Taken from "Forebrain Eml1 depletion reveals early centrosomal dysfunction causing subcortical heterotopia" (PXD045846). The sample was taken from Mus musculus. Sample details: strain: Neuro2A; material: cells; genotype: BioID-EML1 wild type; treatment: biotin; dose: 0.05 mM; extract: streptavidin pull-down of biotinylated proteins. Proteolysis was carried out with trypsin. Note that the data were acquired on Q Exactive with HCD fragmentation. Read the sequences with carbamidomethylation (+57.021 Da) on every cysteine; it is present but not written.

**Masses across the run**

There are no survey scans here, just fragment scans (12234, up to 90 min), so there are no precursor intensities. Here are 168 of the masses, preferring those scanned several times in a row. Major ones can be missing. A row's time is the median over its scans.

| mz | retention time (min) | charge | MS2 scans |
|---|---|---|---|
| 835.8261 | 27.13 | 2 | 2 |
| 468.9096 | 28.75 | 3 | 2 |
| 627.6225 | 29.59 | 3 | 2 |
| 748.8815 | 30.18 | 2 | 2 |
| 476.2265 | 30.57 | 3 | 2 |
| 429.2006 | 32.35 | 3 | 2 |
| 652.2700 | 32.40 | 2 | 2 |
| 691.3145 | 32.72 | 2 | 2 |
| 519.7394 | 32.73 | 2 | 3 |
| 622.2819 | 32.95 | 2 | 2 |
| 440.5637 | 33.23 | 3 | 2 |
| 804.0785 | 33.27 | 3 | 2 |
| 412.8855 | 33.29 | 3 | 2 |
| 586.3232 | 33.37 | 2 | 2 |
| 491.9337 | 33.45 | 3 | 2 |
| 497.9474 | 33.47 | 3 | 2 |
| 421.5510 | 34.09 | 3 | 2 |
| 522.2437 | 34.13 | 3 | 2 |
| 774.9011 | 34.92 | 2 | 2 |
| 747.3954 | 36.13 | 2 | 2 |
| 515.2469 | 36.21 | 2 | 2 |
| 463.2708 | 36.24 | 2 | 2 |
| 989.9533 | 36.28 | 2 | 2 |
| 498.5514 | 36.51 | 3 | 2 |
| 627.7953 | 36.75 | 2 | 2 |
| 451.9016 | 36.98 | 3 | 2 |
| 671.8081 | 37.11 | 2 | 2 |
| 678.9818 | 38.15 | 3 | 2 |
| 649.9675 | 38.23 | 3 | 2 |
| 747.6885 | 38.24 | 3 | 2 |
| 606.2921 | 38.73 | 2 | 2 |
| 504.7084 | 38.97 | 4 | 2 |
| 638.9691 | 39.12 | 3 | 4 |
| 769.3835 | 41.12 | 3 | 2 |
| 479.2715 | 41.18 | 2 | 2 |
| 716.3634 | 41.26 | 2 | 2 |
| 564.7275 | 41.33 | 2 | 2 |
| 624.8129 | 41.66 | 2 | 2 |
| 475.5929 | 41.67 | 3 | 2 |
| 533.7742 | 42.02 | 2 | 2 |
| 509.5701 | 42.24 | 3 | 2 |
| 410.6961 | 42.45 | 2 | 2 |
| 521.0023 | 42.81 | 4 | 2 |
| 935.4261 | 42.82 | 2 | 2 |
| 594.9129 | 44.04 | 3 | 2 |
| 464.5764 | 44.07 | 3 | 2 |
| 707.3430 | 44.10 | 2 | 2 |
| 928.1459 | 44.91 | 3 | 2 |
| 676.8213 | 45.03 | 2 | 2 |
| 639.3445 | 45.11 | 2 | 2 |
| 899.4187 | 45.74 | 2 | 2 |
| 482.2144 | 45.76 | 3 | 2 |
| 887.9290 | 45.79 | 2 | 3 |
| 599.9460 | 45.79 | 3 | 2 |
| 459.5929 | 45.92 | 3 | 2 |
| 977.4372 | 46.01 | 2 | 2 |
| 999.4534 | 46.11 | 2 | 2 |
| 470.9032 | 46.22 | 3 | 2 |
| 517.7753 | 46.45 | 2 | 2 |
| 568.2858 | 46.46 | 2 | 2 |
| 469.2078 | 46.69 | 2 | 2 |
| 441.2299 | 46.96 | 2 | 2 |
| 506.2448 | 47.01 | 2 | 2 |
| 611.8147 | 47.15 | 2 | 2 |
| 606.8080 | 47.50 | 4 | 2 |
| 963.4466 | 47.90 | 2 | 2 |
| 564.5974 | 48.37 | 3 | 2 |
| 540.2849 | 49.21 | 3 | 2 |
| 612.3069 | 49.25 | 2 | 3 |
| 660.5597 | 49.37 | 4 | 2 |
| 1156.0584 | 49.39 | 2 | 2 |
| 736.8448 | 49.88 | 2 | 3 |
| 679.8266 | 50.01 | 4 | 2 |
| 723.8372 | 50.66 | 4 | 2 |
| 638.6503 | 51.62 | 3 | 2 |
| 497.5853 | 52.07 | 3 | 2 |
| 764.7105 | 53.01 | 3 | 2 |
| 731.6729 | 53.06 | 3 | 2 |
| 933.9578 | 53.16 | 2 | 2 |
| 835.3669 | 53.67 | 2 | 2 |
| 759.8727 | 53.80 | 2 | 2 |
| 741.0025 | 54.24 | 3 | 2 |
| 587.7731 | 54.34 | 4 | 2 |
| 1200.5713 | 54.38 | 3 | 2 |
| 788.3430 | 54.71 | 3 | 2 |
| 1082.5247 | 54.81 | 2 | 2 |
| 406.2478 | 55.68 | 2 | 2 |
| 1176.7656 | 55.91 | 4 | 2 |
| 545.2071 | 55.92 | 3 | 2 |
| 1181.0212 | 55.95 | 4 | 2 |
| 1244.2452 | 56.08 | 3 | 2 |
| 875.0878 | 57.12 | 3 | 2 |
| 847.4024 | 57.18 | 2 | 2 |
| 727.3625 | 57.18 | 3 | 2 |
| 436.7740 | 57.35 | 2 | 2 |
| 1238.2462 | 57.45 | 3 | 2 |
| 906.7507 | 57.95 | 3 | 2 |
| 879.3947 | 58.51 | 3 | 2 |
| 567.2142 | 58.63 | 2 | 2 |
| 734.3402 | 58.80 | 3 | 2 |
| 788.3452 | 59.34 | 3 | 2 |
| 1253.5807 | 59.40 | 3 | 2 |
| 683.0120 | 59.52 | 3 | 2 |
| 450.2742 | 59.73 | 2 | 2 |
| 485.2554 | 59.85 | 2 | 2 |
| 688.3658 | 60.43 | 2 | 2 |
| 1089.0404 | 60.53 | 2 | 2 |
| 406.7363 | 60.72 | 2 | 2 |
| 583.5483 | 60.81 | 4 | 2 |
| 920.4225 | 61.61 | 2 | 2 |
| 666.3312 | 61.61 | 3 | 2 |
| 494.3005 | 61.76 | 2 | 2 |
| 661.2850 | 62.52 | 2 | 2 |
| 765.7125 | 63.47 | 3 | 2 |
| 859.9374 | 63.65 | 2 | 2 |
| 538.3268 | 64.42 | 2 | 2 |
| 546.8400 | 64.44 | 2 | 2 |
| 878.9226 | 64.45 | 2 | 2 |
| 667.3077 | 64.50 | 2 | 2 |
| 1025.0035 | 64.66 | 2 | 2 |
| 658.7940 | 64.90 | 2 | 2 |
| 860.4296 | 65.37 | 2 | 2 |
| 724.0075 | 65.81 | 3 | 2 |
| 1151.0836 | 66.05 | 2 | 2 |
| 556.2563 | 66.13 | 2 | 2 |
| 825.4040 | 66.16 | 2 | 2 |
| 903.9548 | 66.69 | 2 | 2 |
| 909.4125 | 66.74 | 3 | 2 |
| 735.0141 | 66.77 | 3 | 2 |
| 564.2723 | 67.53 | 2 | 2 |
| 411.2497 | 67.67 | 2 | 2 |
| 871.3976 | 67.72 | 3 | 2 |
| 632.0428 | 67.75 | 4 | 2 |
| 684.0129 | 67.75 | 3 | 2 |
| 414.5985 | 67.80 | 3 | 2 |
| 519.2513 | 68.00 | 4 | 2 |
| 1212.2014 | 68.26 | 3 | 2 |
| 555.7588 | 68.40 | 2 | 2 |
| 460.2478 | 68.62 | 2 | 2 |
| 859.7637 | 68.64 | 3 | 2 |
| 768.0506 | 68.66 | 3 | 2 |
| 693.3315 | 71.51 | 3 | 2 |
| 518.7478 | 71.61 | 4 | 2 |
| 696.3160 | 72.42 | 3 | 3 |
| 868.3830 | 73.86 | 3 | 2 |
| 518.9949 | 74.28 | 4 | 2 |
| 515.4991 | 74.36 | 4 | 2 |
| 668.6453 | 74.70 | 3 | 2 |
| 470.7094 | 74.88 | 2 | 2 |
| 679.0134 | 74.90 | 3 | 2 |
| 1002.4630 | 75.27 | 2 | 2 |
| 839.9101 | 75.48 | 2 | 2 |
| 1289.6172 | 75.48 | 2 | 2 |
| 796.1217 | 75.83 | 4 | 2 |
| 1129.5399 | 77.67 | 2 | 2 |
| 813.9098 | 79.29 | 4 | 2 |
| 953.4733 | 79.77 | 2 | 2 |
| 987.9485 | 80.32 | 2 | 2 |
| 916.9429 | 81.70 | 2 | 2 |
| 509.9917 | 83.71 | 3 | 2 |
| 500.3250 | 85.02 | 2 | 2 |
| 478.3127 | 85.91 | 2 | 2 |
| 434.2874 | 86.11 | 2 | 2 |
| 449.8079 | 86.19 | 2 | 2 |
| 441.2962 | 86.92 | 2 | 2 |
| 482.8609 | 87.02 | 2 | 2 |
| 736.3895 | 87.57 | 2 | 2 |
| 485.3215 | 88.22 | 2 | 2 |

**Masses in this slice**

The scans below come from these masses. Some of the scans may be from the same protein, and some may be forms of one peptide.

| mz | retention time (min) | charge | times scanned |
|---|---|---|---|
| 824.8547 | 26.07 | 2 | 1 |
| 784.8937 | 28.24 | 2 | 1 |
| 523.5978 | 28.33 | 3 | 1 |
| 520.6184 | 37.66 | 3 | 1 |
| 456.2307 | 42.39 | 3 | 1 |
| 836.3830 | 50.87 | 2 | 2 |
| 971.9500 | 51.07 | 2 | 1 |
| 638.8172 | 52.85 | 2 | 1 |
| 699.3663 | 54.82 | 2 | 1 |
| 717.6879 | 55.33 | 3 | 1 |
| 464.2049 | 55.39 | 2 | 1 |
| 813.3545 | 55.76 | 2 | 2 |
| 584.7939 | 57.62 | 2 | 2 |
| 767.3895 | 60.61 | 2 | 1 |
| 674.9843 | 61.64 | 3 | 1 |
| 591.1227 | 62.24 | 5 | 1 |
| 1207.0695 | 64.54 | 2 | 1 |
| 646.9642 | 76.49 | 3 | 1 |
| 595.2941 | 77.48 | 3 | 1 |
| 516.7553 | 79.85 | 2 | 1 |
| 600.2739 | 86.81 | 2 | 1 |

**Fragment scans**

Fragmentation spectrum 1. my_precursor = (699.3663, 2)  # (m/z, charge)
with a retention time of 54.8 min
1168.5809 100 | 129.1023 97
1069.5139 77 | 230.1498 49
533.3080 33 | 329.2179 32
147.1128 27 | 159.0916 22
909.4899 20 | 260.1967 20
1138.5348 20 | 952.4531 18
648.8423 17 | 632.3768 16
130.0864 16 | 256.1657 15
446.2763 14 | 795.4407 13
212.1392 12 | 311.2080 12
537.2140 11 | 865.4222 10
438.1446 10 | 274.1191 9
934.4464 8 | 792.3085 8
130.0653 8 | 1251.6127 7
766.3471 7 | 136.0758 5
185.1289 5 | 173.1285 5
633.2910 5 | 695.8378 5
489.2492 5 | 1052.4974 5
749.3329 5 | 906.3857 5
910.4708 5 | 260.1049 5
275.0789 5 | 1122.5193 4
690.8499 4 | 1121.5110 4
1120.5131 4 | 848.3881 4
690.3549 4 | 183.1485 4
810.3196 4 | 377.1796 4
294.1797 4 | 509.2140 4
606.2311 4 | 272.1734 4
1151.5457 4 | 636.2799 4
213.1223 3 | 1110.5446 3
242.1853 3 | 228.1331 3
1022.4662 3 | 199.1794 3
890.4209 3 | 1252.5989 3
Assigned peaks:
| m/z | ion |
|---|---|
| 147.1128 | y1 |
| 260.1967 | y2 |
| 446.2763 | y3 |
| 533.3080 | y4 |
| 632.3768 | y5 |
| 795.4407 | y6 |
| 909.4899 | y7 |
| 1069.5139 | y8 |
| 1168.5809 | y9 |
| 648.8423 | y10^2 |
| 230.1498 | b2 |
| 329.2179 | b3 |
| 489.2492 | b4 |
| 865.4222 | b7 |
| 952.4531 | b8 |
| 1138.5348 | b9 |
| 1251.6127 | b10 |
| 129.1023 | y1-H2O |
| 130.0864 | y1-NH3 |
| 242.1853 | y2-H2O |
| 1151.5457 | y9-NH3 |
| 212.1392 | b2-H2O |
| 213.1223 | b2-NH3 |
| 311.2080 | b3-H2O |
| 749.3329 | b6-NH3 |
| 934.4464 | b8-H2O |
| 1121.5110 | b9-NH3 |
| 1110.5446 | a9 |
| 690.3549 | parent-H2O^2 |
| 690.8499 | parent-NH3^2 |
| 260.1049 | int(VC) |
| 274.1191 | int(SW) |
| 275.0789 | int(CN) |
| 377.1796 | int(NYV) |
| 438.1446 | int(CNY) |
| 537.2140 | int(VCNY) |
| 136.0758 | Imm-Y |
| 159.0916 | Imm-W |
| 1122.5193 | b9-NH3 13C |
Proposed peptides:
#1 TKVCNYVSWIK (very high)

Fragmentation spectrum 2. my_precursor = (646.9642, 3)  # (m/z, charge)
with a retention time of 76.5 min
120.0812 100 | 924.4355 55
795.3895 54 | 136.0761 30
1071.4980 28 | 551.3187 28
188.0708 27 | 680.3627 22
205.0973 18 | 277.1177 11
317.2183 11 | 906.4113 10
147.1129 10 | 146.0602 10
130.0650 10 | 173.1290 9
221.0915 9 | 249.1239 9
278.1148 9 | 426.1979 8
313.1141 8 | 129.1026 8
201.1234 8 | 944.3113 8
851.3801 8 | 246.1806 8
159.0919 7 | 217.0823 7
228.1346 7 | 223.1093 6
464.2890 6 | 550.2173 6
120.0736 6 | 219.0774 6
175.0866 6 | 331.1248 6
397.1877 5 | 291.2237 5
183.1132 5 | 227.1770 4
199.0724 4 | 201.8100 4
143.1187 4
Assigned peaks:
| m/z | ion |
|---|---|
| 147.1129 | y1 |
| 246.1806 | y2 |
| 317.2183 | y3 |
| 464.2890 | y4 |
| 551.3187 | y5 |
| 680.3627 | y6 |
| 795.3895 | y7 |
| 924.4355 | y8 |
| 1071.4980 | y9 |
| 331.1248 | b4 |
| 129.1026 | y1-H2O |
| 313.1141 | b4-H2O |
| 426.1979 | b5-H2O |
| 173.1290 | int(SI-CO) |
| 183.1132 | int(SI-H2O) |
| 199.0724 | int(ES-H2O) |
| 201.1234 | int(SI) |
| 205.0973 | int(GF) |
| 217.0823 | int(ES) |
| 221.0915 | int(YG) |
| 249.1239 | int(FE-CO) |
| 277.1177 | int(FE) |
| 278.1148 | int(YGG) |
| 120.0812 | Imm-F |
| 136.0761 | Imm-Y |
Proposed peptides:
#1 GGESIYGGFFEDESFAVK (very high)

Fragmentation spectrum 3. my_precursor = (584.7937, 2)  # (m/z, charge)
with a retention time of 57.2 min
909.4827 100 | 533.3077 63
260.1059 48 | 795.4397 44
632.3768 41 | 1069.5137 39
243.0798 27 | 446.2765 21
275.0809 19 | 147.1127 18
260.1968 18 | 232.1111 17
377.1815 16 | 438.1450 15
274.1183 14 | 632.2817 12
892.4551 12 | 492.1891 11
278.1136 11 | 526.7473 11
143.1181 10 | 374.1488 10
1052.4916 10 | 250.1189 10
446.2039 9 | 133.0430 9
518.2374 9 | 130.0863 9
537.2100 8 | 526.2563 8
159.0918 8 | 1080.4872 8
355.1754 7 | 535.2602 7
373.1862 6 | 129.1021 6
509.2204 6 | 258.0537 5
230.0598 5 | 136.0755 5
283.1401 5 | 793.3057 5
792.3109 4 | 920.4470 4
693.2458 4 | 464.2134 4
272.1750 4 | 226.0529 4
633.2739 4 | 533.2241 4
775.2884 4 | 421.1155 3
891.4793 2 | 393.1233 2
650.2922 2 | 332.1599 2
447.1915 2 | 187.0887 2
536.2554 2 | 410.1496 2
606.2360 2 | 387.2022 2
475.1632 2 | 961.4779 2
Against scan 1, the neutral mass is about 229.15 Da lighter. Recurring here: that scan's y1, y2, y3, y4, y5, y6, y7 and y8. Shifted by that mass: scan 1's b4 to 260.1059 (b2 here).
Assigned peaks:
| m/z | ion |
|---|---|
| 147.1127 | y1 |
| 260.1968 | y2 |
| 446.2765 | y3 |
| 533.3077 | y4 |
| 632.3768 | y5 |
| 795.4397 | y6 |
| 909.4827 | y7 |
| 1069.5137 | y8 |
| 535.2602 | y8^2 |
| 260.1059 | b2 |
| 374.1488 | b3 |
| 537.2100 | b4 |
| 129.1021 | y1-H2O |
| 130.0863 | y1-NH3 |
| 891.4793 | y7-H2O |
| 892.4551 | y7-NH3 |
| 1052.4916 | y8-NH3 |
| 526.2563 | y8-H2O^2 |
| 526.7473 | y8-NH3^2 |
| 232.1111 | a2 |
| 509.2204 | a4 |
| 250.1189 | int(NY-CO) |
| 274.1183 | int(SW) |
| 275.0809 | int(CN) |
| 278.1136 | int(NY) |
| 355.1754 | int(VSW-H2O) |
| 373.1862 | int(VSW) |
| 377.1815 | int(NYV) |
| 387.2022 | int(SWI) |
| 438.1450 | int(CNY) |
| 464.2134 | int(NYVS) |
| 133.0430 | Imm-C(cam) |
| 136.0755 | Imm-Y |
| 159.0918 | Imm-W |
Proposed peptides:
#1 VCNYVSWIK (very high)

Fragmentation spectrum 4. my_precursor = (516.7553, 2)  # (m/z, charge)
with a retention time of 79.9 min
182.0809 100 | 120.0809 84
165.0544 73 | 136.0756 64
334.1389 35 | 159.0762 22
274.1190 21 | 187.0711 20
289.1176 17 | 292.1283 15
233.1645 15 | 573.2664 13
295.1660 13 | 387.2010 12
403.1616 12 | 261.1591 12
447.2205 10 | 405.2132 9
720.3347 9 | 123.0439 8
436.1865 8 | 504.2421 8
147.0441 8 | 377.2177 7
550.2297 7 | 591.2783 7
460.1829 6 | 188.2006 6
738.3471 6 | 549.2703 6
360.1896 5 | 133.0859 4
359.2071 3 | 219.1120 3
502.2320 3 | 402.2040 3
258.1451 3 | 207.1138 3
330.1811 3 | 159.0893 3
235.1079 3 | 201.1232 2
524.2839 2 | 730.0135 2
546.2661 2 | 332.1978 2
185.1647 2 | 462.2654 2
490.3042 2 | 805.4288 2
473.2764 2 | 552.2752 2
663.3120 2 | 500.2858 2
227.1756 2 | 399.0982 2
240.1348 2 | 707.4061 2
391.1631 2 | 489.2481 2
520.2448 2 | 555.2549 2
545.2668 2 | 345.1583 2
Assigned peaks:
| m/z | ion |
|---|---|
| 182.0809 | y1 |
| 295.1660 | y2 |
| 187.0711 | b2 |
| 334.1389 | b3 |
| 447.2205 | b4 |
| 504.2421 | b5 |
| 591.2783 | b6 |
| 738.3471 | b7 |
| 573.2664 | b6-H2O |
| 720.3347 | b7-H2O |
| 159.0762 | a2 |
| 207.1138 | int(SF-CO) |
| 219.1120 | int(AF) |
| 233.1645 | int(FL-CO) |
| 235.1079 | int(SF) |
| 240.1348 | int(LGS-H2O) |
| 258.1451 | int(LGS) |
| 261.1591 | int(FL) |
| 274.1190 | int(GSF-H2O) |
| 292.1283 | int(GSF) |
| 332.1978 | int(AFL) |
| 405.2132 | int(FLGS) |
| 120.0809 | Imm-F |
| 136.0756 | Imm-Y |
Proposed peptides:
#1 DAFLGSFLY (very high)

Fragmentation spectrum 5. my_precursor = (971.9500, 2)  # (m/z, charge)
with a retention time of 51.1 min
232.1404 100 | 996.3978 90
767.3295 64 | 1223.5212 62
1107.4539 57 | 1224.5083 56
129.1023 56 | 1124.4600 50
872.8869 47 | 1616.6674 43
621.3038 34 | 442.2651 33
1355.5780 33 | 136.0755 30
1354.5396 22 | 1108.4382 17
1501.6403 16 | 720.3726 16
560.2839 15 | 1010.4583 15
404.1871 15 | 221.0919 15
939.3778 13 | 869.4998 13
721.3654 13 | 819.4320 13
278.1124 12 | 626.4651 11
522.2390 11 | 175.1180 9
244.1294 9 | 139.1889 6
Assigned peaks:
| m/z | ion |
|---|---|
| 175.1180 | y1 |
| 232.1404 | y2 |
| 404.1871 | y4 |
| 767.3295 | y7 |
| 939.3778 | y9 |
| 996.3978 | y10 |
| 1124.4600 | y11 |
| 1223.5212 | y12 |
| 1501.6403 | y14 |
| 1616.6674 | y15 |
| 872.8869 | y16^2 |
| 442.2651 | b4 |
| 720.3726 | b6 |
| 819.4320 | b7 |
| 244.1294 | int(KD) |
| 522.2390 | int(KDFM) |
Proposed peptides:
#1 VVKDFMVQGGDFSEGN[+0.9840]GR (very high)

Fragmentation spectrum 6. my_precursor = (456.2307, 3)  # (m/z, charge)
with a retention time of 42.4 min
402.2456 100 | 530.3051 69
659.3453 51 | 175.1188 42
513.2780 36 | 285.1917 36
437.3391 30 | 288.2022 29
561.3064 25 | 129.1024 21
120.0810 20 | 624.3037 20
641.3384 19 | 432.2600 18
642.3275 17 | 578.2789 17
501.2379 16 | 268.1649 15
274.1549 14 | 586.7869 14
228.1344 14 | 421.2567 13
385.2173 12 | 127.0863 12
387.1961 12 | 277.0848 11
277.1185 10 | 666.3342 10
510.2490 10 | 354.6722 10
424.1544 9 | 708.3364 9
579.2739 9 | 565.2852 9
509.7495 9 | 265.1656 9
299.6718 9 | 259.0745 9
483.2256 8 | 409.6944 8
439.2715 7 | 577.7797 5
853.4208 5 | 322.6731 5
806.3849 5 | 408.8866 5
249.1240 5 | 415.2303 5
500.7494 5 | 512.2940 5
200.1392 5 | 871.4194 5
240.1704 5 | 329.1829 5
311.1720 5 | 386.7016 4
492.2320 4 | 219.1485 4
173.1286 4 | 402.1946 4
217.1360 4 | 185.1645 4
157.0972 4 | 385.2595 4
Assigned peaks:
| m/z | ion |
|---|---|
| 175.1188 | y1 |
| 288.2022 | y2 |
| 402.2456 | y3 |
| 530.3051 | y4 |
| 659.3453 | y5 |
| 806.3849 | y6 |
| 157.0972 | b1 |
| 285.1917 | b2 |
| 432.2600 | b3 |
| 561.3064 | b4 |
| 708.3364 | b5 |
| 354.6722 | b5^2 |
| 483.2256 | b7^2 |
| 385.2173 | y3-NH3 |
| 512.2940 | y4-H2O |
| 513.2780 | y4-NH3 |
| 641.3384 | y5-H2O |
| 642.3275 | y5-NH3 |
| 268.1649 | b2-NH3 |
| 415.2303 | b3-NH3 |
| 129.1024 | a1 |
| 200.1392 | int(NL-CO) |
| 228.1344 | int(NL) |
| 249.1240 | int(FE-CO) |
| 259.0745 | int(EM[+15.9949]-H2O) |
| 277.0848 | int(EM[+15.9949]) |
| 277.1185 | int(FE) |
| 424.1544 | int(FEM[+15.9949]) |
| 120.0810 | Imm-F |
Proposed peptides:
#1 [+43.0058]-IKFEM[+15.9949]EQNLR (moderate)
#2 IK[+43.0058]FEM[+15.9949]EQNLR (very low)

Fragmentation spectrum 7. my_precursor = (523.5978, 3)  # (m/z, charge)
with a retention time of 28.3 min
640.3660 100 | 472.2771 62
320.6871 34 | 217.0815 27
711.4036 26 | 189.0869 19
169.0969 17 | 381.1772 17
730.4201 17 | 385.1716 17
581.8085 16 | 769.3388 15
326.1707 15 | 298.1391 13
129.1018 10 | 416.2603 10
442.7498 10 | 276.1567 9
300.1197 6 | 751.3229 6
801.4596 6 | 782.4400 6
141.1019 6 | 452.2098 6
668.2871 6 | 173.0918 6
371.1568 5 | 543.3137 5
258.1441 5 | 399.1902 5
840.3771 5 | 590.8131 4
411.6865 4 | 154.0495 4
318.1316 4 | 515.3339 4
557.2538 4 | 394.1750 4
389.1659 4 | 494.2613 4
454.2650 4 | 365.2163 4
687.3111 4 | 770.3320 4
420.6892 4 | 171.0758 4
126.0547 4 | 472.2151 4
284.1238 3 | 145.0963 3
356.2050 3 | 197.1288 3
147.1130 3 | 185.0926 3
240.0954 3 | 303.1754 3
Assigned peaks:
| m/z | ion |
|---|---|
| 147.1130 | y1 |
| 276.1567 | y2 |
| 472.2771 | y4 |
| 543.3137 | y5 |
| 640.3660 | y6 |
| 320.6871 | y6^2 |
| 711.4036 | y7 |
| 356.2050 | y7^2 |
| 782.4400 | y8 |
| 590.8131 | y12^2 |
| 217.0815 | b2 |
| 318.1316 | b3 |
| 389.1659 | b4 |
| 557.2538 | b6 |
| 129.1018 | y1-H2O |
| 258.1441 | y2-H2O |
| 454.2650 | y4-H2O |
| 581.8085 | y12-H2O^2 |
| 300.1197 | b3-H2O |
| 371.1568 | b4-H2O |
| 668.2871 | b7-H2O |
| 769.3388 | b8-H2O |
| 840.3771 | b9-H2O |
| 189.0869 | a2 |
| 141.1019 | int(AP-CO) |
| 145.0963 | int(TA-CO) |
| 169.0969 | int(AP) |
| 173.0918 | int(TA) |
| 197.1288 | int(PV) |
| 298.1391 | int(PAE) |
| 326.1707 | int(PVE) |
| 365.2163 | int(PAPV) |
| 399.1902 | int(ETAP) |
| 494.2613 | int(PAPVE) |
Proposed peptides:
#1 SETAPAETAAPAPVEK (very high)

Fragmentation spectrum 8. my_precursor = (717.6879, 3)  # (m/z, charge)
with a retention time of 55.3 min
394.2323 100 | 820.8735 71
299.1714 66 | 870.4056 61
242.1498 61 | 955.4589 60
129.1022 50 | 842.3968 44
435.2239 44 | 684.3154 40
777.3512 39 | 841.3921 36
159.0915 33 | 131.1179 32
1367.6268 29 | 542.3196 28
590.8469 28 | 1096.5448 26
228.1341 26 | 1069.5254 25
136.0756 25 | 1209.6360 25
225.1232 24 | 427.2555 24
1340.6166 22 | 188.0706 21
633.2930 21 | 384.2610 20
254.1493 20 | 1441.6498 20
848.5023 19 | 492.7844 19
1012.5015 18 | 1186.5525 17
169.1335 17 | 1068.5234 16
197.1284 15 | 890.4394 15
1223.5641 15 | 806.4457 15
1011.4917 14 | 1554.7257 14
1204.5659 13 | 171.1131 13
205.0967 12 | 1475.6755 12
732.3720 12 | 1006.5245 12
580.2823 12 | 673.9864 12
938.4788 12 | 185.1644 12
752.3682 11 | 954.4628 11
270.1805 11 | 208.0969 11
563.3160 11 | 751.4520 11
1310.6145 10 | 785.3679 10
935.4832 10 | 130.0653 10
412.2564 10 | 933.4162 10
Assigned peaks: none made
Proposed peptides: no confident match

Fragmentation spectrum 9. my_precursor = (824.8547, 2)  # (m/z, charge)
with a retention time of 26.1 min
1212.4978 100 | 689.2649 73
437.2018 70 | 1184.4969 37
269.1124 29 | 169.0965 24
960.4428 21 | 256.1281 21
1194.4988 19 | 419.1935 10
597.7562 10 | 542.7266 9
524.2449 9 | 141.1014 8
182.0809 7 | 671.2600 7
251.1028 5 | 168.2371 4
Assigned peaks:
| m/z | ion |
|---|---|
| 182.0809 | y1 |
| 269.1124 | y2 |
| 437.2018 | y4 |
| 960.4428 | y9 |
| 689.2649 | b5 |
| 542.7266 | b9^2 |
| 1212.4978 | b10 |
| 251.1028 | y2-H2O |
| 419.1935 | y4-H2O |
| 671.2600 | b5-H2O |
| 1194.4988 | b10-H2O |
| 141.1014 | int(PA-CO) |
| 169.0965 | int(PA) |
| 256.1281 | int(PAS) |
| 524.2449 | int(PPNSQ) |
Proposed peptides:
#1 ERECNPPNSQPASY (high)

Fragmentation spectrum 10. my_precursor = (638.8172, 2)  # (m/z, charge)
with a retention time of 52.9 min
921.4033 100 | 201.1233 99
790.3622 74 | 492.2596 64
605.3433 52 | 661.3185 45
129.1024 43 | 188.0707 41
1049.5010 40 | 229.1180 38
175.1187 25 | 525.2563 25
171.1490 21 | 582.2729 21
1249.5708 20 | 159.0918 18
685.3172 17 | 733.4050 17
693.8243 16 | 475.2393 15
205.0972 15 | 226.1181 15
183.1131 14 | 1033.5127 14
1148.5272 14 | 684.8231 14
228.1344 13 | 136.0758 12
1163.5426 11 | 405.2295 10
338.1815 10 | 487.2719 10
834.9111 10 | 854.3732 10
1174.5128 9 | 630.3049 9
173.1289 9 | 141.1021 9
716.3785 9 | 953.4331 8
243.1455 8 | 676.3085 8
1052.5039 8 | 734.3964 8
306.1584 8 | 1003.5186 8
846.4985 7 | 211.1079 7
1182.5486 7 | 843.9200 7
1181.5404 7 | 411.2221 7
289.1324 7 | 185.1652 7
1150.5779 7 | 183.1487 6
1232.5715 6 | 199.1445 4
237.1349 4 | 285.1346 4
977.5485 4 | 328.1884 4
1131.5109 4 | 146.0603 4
Assigned peaks:
| m/z | ion |
|---|---|
| 175.1187 | y1 |
| 475.2393 | y3 |
| 661.3185 | y4 |
| 790.3622 | y5 |
| 921.4033 | y6 |
| 1049.5010 | y7 |
| 525.2563 | y7^2 |
| 1163.5426 | y8 |
| 582.2729 | y8^2 |
| 228.1344 | b2 |
| 487.2719 | b4 |
| 211.1079 | b2-NH3 |
| 630.3049 | parent-NH3^2 |
| 159.0918 | Imm-W |
Proposed peptides:
#1 INKMEWWNR (very high)

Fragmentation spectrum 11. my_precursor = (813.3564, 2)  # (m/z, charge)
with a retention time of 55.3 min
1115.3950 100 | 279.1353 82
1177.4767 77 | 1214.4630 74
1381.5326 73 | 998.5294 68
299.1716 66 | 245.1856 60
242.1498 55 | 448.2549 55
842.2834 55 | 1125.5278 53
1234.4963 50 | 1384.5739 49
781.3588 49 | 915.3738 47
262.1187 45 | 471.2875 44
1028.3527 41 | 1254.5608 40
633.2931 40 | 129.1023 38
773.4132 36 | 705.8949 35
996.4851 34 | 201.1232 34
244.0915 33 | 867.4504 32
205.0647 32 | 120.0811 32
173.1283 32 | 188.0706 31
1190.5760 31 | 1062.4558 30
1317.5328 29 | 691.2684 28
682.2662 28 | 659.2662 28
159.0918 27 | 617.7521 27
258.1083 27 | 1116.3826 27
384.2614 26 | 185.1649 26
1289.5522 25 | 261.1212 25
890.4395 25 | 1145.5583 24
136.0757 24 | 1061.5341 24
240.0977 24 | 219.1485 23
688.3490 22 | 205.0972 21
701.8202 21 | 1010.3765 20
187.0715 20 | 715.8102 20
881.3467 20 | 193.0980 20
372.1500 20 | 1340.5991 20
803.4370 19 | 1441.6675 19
Assigned peaks:
| m/z | ion |
|---|---|
| 245.1856 | y2 |
| 867.4504 | y7 |
| 996.4851 | y8 |
| 1125.5278 | y9 |
| 1254.5608 | y10 |
| 244.0915 | b3 |
| 372.1500 | b4 |
| 915.3738 | b8 |
| 1062.4558 | b9 |
| 1177.4767 | b10 |
| 1234.4963 | b11 |
| 617.7521 | b11^2 |
| 1381.5326 | b12 |
| 691.2684 | b12^2 |
| 803.4370 | y7-CH4SO |
| 1190.5760 | y10-CH4SO |
| 1317.5328 | b12-CH4SO |
| 682.2662 | b12-H2O^2 |
| 781.3588 | parent-CH4SO^2 |
| 120.0811 | Imm-F |
Proposed peptides:
#1 GGEQEEERFDGM[+15.9949]LL (very high)

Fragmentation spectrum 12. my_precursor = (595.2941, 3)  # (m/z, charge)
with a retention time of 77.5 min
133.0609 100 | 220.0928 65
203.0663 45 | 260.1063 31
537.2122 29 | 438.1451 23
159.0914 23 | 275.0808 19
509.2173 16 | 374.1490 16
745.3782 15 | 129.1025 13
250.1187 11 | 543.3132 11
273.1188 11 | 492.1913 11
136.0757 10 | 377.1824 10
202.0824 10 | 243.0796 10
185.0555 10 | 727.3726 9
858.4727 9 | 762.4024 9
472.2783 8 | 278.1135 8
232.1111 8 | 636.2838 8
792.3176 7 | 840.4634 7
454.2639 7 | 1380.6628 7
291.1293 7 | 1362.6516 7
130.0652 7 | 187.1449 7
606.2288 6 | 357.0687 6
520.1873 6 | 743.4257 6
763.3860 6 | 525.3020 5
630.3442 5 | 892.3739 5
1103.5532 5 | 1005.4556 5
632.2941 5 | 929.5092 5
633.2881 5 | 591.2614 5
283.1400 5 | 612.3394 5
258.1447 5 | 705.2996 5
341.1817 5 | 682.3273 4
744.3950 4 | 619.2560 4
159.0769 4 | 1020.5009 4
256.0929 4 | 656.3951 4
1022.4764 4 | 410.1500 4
Relative to scan 3, the neutral mass is about 615.29 Da heavier. Recurring here: scan 3's b2, b3 and b4. Shifted by that mass: that scan's y1 to 762.4024 (y7 here).
Assigned peaks:
| m/z | ion |
|---|---|
| 133.0609 | y1 |
| 220.0928 | y2 |
| 291.1293 | y3 |
| 762.4024 | y7 |
| 260.1063 | b2 |
| 374.1490 | b3 |
| 537.2122 | b4 |
| 636.2838 | b5 |
| 1022.4764 | b8 |
| 1380.6628 | b11 |
| 202.0824 | y2-H2O |
| 203.0663 | y2-NH3 |
| 273.1188 | y3-H2O |
| 744.3950 | y7-H2O |
| 745.3782 | y7-NH3 |
| 520.1873 | b4-NH3 |
| 619.2560 | b5-NH3 |
| 705.2996 | b6-H2O |
| 892.3739 | b7-NH3 |
| 1005.4556 | b8-NH3 |
| 1362.6516 | b11-H2O |
| 682.3273 | b11-NH3^2 |
| 232.1111 | a2 |
| 509.2173 | a4 |
| 159.0769 | int(AS) |
| 250.1187 | int(NY-CO) |
| 258.1447 | int(KQ[+0.9840]) |
| 275.0808 | int(CN) |
| 278.1135 | int(NY) |
| 377.1824 | int(NYV) |
| 438.1451 | int(CNY) |
| 472.2783 | int(IKQ[+0.9840]T) |
| 136.0757 | Imm-Y |
| 159.0914 | Imm-W |
Proposed peptides:
#1 VCNYVSWIKQ[+0.9840]TIASN (high)

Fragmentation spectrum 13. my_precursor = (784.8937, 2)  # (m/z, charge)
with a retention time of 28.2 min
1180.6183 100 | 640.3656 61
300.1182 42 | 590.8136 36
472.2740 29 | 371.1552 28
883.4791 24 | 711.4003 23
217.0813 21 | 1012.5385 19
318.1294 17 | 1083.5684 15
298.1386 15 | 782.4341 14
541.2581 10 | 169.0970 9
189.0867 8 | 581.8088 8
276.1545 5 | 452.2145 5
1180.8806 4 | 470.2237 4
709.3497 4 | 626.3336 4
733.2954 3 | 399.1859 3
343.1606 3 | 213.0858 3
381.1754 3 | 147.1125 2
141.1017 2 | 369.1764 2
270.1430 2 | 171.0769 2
Same neutral mass as scan 7, at another charge and at about the same time. Shared peaks include that scan's b3, y1, y2, y4, y6, y7, y8 and y12^2.
Assigned peaks:
| m/z | ion |
|---|---|
| 147.1125 | y1 |
| 276.1545 | y2 |
| 472.2740 | y4 |
| 640.3656 | y6 |
| 711.4003 | y7 |
| 782.4341 | y8 |
| 883.4791 | y9 |
| 1012.5385 | y10 |
| 1083.5684 | y11 |
| 1180.6183 | y12 |
| 590.8136 | y12^2 |
| 626.3336 | y13^2 |
| 217.0813 | b2 |
| 318.1294 | b3 |
| 581.8088 | y12-H2O^2 |
| 300.1182 | b3-H2O |
| 371.1552 | b4-H2O |
| 189.0867 | a2 |
| 141.1017 | int(AP-CO) |
| 169.0970 | int(AP) |
| 270.1430 | int(TAP) |
| 298.1386 | int(PAE) |
| 369.1764 | int(APAE) |
| 399.1859 | int(ETAP) |
| 470.2237 | int(PAETA) |
| 541.2581 | int(PAETAA) |
Proposed peptides:
#1 SETAPAETAAPAPVEK (very high)

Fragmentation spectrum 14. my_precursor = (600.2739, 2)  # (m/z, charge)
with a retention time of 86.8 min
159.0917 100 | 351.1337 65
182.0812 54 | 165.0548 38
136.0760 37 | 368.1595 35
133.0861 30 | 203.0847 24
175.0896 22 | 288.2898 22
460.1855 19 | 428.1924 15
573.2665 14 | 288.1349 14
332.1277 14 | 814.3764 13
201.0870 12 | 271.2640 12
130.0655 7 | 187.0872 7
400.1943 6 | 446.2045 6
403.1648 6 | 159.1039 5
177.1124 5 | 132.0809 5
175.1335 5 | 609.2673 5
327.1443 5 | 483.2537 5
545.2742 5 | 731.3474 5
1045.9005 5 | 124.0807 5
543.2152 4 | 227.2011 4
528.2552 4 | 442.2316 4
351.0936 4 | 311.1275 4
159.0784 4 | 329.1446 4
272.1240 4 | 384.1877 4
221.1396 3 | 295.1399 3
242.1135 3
Assigned peaks: none made
Proposed peptides: not identified

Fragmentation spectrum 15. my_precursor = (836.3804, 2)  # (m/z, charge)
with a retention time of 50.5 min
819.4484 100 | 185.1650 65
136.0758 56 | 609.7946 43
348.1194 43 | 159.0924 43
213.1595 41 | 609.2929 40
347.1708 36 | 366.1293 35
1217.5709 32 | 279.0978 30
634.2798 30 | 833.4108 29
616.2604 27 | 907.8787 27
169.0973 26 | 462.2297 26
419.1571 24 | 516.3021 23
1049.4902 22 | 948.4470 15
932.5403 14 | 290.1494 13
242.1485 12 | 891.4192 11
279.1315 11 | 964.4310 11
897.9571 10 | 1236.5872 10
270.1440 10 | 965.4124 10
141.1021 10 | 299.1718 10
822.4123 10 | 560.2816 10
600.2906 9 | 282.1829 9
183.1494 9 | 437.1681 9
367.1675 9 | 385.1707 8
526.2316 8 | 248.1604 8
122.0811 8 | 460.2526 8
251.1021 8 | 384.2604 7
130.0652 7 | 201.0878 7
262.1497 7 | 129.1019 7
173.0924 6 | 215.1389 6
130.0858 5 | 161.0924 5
Assigned peaks: none made
Proposed peptides: not identified

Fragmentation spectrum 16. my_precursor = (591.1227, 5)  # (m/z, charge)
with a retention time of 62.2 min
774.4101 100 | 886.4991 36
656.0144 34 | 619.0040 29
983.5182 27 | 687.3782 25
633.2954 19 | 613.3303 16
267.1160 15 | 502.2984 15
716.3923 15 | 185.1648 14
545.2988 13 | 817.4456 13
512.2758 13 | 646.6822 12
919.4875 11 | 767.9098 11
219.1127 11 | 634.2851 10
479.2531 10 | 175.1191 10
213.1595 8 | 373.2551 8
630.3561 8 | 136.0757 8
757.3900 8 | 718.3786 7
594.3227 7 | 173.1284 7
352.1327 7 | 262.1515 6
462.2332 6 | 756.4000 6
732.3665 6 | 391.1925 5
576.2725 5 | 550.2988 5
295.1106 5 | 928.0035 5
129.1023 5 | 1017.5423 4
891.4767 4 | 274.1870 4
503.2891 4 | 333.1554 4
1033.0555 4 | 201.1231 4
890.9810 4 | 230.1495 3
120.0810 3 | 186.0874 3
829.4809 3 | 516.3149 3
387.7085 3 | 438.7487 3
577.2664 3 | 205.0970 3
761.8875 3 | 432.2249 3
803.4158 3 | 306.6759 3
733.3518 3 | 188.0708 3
Assigned peaks:
| m/z | ion |
|---|---|
| 175.1191 | y1 |
| 274.1870 | y2 |
| 373.2551 | y3 |
| 502.2984 | y4 |
| 630.3561 | y5 |
| 687.3782 | y6 |
| 774.4101 | y7 |
| 387.7085 | y7^2 |
| 438.7487 | b8^2 |
| 718.3786 | b13^2 |
| 479.2531 | b13^3 |
| 767.9098 | b14^2 |
| 512.2758 | b14^3 |
| 817.4456 | b15^2 |
| 545.2988 | b15^3 |
| 890.9810 | b16^2 |
| 594.3227 | b16^3 |
| 919.4875 | b17^2 |
| 613.3303 | b17^3 |
| 983.5182 | b18^2 |
| 656.0144 | b18^3 |
| 1033.0555 | b19^2 |
| 306.6759 | y5-H2O^2 |
| 756.4000 | y7-H2O |
| 757.3900 | y7-NH3 |
| 173.1284 | int(IS-CO) |
| 185.1648 | int(VI-CO) |
| 186.0874 | int(GQ) |
| 201.1231 | int(IS) |
| 205.0970 | int(FG) |
| 213.1595 | int(VI) |
| 230.1495 | int(TK) |
| 333.1554 | int(FGQ) |
| 432.2249 | int(VFGQ) |
| 120.0810 | Imm-F |
| 891.4767 | b16^2 13C |
Proposed peptides:
#1 ITTKPTPHLDGHHVVFGQVISGQEVVR (very high)

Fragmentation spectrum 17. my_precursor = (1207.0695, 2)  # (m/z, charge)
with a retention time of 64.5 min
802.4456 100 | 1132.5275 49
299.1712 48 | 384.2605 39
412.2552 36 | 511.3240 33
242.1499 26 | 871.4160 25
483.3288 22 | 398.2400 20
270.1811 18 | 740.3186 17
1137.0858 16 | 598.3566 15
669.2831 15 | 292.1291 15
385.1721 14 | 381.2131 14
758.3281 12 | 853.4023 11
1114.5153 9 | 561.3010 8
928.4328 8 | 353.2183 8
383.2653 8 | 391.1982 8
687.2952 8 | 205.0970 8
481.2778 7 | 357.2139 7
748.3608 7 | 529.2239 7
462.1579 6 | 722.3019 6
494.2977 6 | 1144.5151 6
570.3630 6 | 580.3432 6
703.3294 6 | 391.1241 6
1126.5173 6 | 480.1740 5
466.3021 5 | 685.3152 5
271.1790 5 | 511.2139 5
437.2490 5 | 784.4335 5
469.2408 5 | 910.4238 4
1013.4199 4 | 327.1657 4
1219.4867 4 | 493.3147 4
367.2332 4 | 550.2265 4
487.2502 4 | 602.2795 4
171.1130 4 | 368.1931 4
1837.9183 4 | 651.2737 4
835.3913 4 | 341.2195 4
Assigned peaks: none made
Proposed peptides: no confident match

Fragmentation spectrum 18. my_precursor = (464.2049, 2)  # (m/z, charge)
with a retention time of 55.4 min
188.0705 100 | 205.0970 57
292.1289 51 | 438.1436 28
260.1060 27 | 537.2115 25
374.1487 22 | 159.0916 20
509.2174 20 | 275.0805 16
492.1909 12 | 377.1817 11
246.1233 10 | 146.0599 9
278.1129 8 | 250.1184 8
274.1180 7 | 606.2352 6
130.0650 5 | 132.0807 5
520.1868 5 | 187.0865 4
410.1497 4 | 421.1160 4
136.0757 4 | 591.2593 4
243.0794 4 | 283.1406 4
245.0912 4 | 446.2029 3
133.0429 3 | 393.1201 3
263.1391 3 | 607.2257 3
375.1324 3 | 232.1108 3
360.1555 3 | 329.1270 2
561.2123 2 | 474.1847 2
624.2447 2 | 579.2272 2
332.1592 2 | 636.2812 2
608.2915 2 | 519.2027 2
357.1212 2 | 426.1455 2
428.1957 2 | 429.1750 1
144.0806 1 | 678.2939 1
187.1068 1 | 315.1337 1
Compared with scan 3, this peptide measures about 241.18 Da lighter. Shared peaks include that scan's b2, b3 and b4. Shifted by that mass: scan 3's y3 to 205.0970 (y1 here), y4 to 292.1289 (y2 here).
Assigned peaks:
| m/z | ion |
|---|---|
| 205.0970 | y1 |
| 292.1289 | y2 |
| 260.1060 | b2 |
| 374.1487 | b3 |
| 537.2115 | b4 |
| 636.2812 | b5 |
| 187.0865 | y1-H2O |
| 274.1180 | y2-H2O |
| 357.1212 | b3-NH3 |
| 519.2027 | b4-H2O |
| 520.1868 | b4-NH3 |
| 232.1108 | a2 |
| 509.2174 | a4 |
| 187.1068 | int(VS) |
| 250.1184 | int(NY-CO) |
| 263.1391 | int(YV) |
| 275.0805 | int(CN) |
| 278.1129 | int(NY) |
| 377.1817 | int(NYV) |
| 438.1436 | int(CNY) |
| 133.0429 | Imm-C(cam) |
| 136.0757 | Imm-Y |
| 159.0916 | Imm-W |
Proposed peptides:
#1 VCNYVSW (very high)

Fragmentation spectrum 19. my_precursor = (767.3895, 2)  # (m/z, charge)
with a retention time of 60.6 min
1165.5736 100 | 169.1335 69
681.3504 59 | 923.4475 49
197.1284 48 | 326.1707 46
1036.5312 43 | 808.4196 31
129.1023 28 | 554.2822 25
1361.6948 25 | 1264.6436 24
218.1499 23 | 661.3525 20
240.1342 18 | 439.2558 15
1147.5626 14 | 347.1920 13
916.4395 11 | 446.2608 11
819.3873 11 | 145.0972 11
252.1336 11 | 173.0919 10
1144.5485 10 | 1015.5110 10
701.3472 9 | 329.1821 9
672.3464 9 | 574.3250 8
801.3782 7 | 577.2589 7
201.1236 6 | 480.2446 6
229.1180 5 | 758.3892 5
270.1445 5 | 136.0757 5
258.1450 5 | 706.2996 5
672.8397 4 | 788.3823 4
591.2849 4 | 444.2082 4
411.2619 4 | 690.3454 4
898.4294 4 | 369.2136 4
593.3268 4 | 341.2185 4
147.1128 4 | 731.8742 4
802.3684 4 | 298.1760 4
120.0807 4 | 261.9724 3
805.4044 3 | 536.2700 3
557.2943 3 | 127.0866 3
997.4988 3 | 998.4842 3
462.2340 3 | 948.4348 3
Assigned peaks: none made
Proposed peptides: none found

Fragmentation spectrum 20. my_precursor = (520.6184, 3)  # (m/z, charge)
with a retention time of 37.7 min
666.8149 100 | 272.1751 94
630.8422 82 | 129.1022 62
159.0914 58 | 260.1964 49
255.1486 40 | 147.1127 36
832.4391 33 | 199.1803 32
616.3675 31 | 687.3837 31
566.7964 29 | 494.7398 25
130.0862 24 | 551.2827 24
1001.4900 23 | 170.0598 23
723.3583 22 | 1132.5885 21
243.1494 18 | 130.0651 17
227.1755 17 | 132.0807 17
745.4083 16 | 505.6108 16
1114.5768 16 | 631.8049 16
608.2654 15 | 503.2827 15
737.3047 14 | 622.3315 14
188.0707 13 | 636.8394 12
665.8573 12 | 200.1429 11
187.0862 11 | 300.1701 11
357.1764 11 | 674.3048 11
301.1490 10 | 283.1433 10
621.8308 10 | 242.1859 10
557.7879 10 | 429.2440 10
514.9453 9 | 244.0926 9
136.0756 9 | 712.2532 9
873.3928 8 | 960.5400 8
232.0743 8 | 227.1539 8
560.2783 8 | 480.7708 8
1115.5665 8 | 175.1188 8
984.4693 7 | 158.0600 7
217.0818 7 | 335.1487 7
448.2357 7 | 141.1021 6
Assigned peaks:
| m/z | ion |
|---|---|
| 147.1127 | y1 |
| 260.1964 | y2 |
| 503.2827 | y4 |
| 616.3675 | y5 |
| 745.4083 | y6 |
| 832.4391 | y7 |
| 960.5400 | y8 |
| 480.7708 | y8^2 |
| 1132.5885 | y10 |
| 566.7964 | y10^2 |
| 630.8422 | y11^2 |
| 687.3837 | y12^2 |
| 300.1701 | b2 |
| 243.1494 | b4^2 |
| 129.1022 | y1-H2O |
| 130.0862 | y1-NH3 |
| 242.1859 | y2-H2O |
| 1114.5768 | y10-H2O |
| 1115.5665 | y10-NH3 |
| 557.7879 | y10-H2O^2 |
| 621.8308 | y11-H2O^2 |
| 622.3315 | y11-NH3^2 |
| 272.1751 | a2 |
| 514.9453 | parent-NH3^3 |
| 217.0818 | int(SE) |
| 244.0926 | int(NE) |
| 301.1490 | int(KGD) |
| 357.1764 | int(ELN) |
| 429.2440 | int(KGDK) |
| 159.0914 | Imm-W |
Proposed peptides:
#1 WIKGDKSELNEIK (very high)

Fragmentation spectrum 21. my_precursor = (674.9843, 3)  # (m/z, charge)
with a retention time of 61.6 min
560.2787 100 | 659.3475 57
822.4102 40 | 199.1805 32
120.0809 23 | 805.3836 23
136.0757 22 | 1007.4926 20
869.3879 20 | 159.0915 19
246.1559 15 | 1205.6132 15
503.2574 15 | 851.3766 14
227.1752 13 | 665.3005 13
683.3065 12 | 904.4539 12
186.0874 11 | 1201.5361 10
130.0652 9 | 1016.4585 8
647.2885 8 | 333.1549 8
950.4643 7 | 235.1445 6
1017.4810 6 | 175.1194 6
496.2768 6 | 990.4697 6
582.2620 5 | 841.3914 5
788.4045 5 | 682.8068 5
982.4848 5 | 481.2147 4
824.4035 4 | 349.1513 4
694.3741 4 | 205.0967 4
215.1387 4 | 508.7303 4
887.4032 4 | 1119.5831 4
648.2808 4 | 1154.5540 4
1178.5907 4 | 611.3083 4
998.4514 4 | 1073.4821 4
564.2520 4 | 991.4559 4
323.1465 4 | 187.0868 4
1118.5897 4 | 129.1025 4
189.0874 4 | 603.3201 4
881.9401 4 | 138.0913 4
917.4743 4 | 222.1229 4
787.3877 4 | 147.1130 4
Assigned peaks:
| m/z | ion |
|---|---|
| 175.1194 | y1 |
| 246.1559 | y2 |
| 503.2574 | y5 |
| 560.2787 | y6 |
| 659.3475 | y7 |
| 822.4102 | y8 |
| 950.4643 | y9 |
| 1007.4926 | y10 |
| 1154.5540 | y11 |
| 186.0874 | b2 |
| 323.1465 | b3 |
| 481.2147 | b5 |
| 582.2620 | b6 |
| 683.3065 | b7 |
| 869.3879 | b8 |
| 1016.4585 | b9 |
| 508.7303 | b9^2 |
| 1073.4821 | b10 |
| 1201.5361 | b11 |
| 682.8068 | b12^2 |
| 805.3836 | y8-NH3 |
| 990.4697 | y10-NH3 |
| 564.2520 | b6-H2O |
| 665.3005 | b7-H2O |
| 333.1549 | b7-H2O^2 |
| 851.3766 | b8-H2O |
| 998.4514 | b9-H2O |
| 841.3914 | a8 |
| 205.0967 | int(FG) |
| 349.1513 | int(GQY) |
| 120.0809 | Imm-F |
| 136.0757 | Imm-Y |
| 159.0915 | Imm-W |
Proposed peptides:
#1 NAHSATTWFGQYVGGAEAR (moderate)

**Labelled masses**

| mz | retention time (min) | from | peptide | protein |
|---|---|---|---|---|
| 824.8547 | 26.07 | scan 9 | ERECNPPNSQPASY | Ppig |
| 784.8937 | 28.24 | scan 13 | SETAPAETAAPAPVEK | H1-5 |
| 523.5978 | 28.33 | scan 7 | SETAPAETAAPAPVEK | H1-5 |
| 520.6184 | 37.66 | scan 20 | WIKGDKSELNEIK | Ppig |
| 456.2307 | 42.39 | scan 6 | [+43.0058]-IKFEM[+15.9949]EQNLR (site uncertain) | KRT9 of Homo sapiens (or a close relative), a contaminant |
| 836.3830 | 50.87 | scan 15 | unlabelled | - |
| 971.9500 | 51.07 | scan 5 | VVKDFMVQGGDFSEGN[+0.9840]GR | Ppig |
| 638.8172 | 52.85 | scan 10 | INKMEWWNR | Nudc |
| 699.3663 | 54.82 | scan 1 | TKVCNYVSWIK | PRSS1 of Bos taurus, a contaminant |
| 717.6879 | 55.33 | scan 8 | unlabelled | - |
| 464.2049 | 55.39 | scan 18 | VCNYVSW | PRSS1 of Bos taurus, a contaminant |
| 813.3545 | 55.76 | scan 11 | GGEQEEERFDGM[+15.9949]LL | Nudc |
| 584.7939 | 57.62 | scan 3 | VCNYVSWIK | PRSS1 of Bos taurus, a contaminant |
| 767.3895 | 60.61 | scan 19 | unlabelled | - |
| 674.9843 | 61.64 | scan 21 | NAHSATTWFGQYVGGAEAR (uncertain) | - |
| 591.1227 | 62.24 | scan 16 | ITTKPTPHLDGHHVVFGQVISGQEVVR | Ppig |
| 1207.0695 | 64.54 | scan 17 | unlabelled | - |
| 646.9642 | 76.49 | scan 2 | GGESIYGGFFEDESFAVK | Ppig |
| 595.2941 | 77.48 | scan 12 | VCNYVSWIKQ[+0.9840]TIASN | PRSS1 of Bos taurus, a contaminant |
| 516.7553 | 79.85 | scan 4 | DAFLGSFLY | ALB of Bos taurus, a contaminant |
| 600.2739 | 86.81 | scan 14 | unlabelled | - |

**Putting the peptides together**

- Scans 1, 3, 12 and 18: 4 peptides of Serine protease 1 (PRSS1, P00760, Bos taurus), a common contaminant. These scans cover residues 230-246 of its 246 residues.
- Scans 2, 5, 9, 16 and 20: 5 peptides of Peptidyl-prolyl cis-trans isomerase G (Ppig, A2AR02). These scans cover residues 68-103, 126-152, 305-318 and 378-390 of its 752 residues.
- Scans 10 and 11: 2 peptides of Nuclear migration protein nudC (Nudc, O35685). These scans cover residues 2-15 and 249-257 of its 332 residues.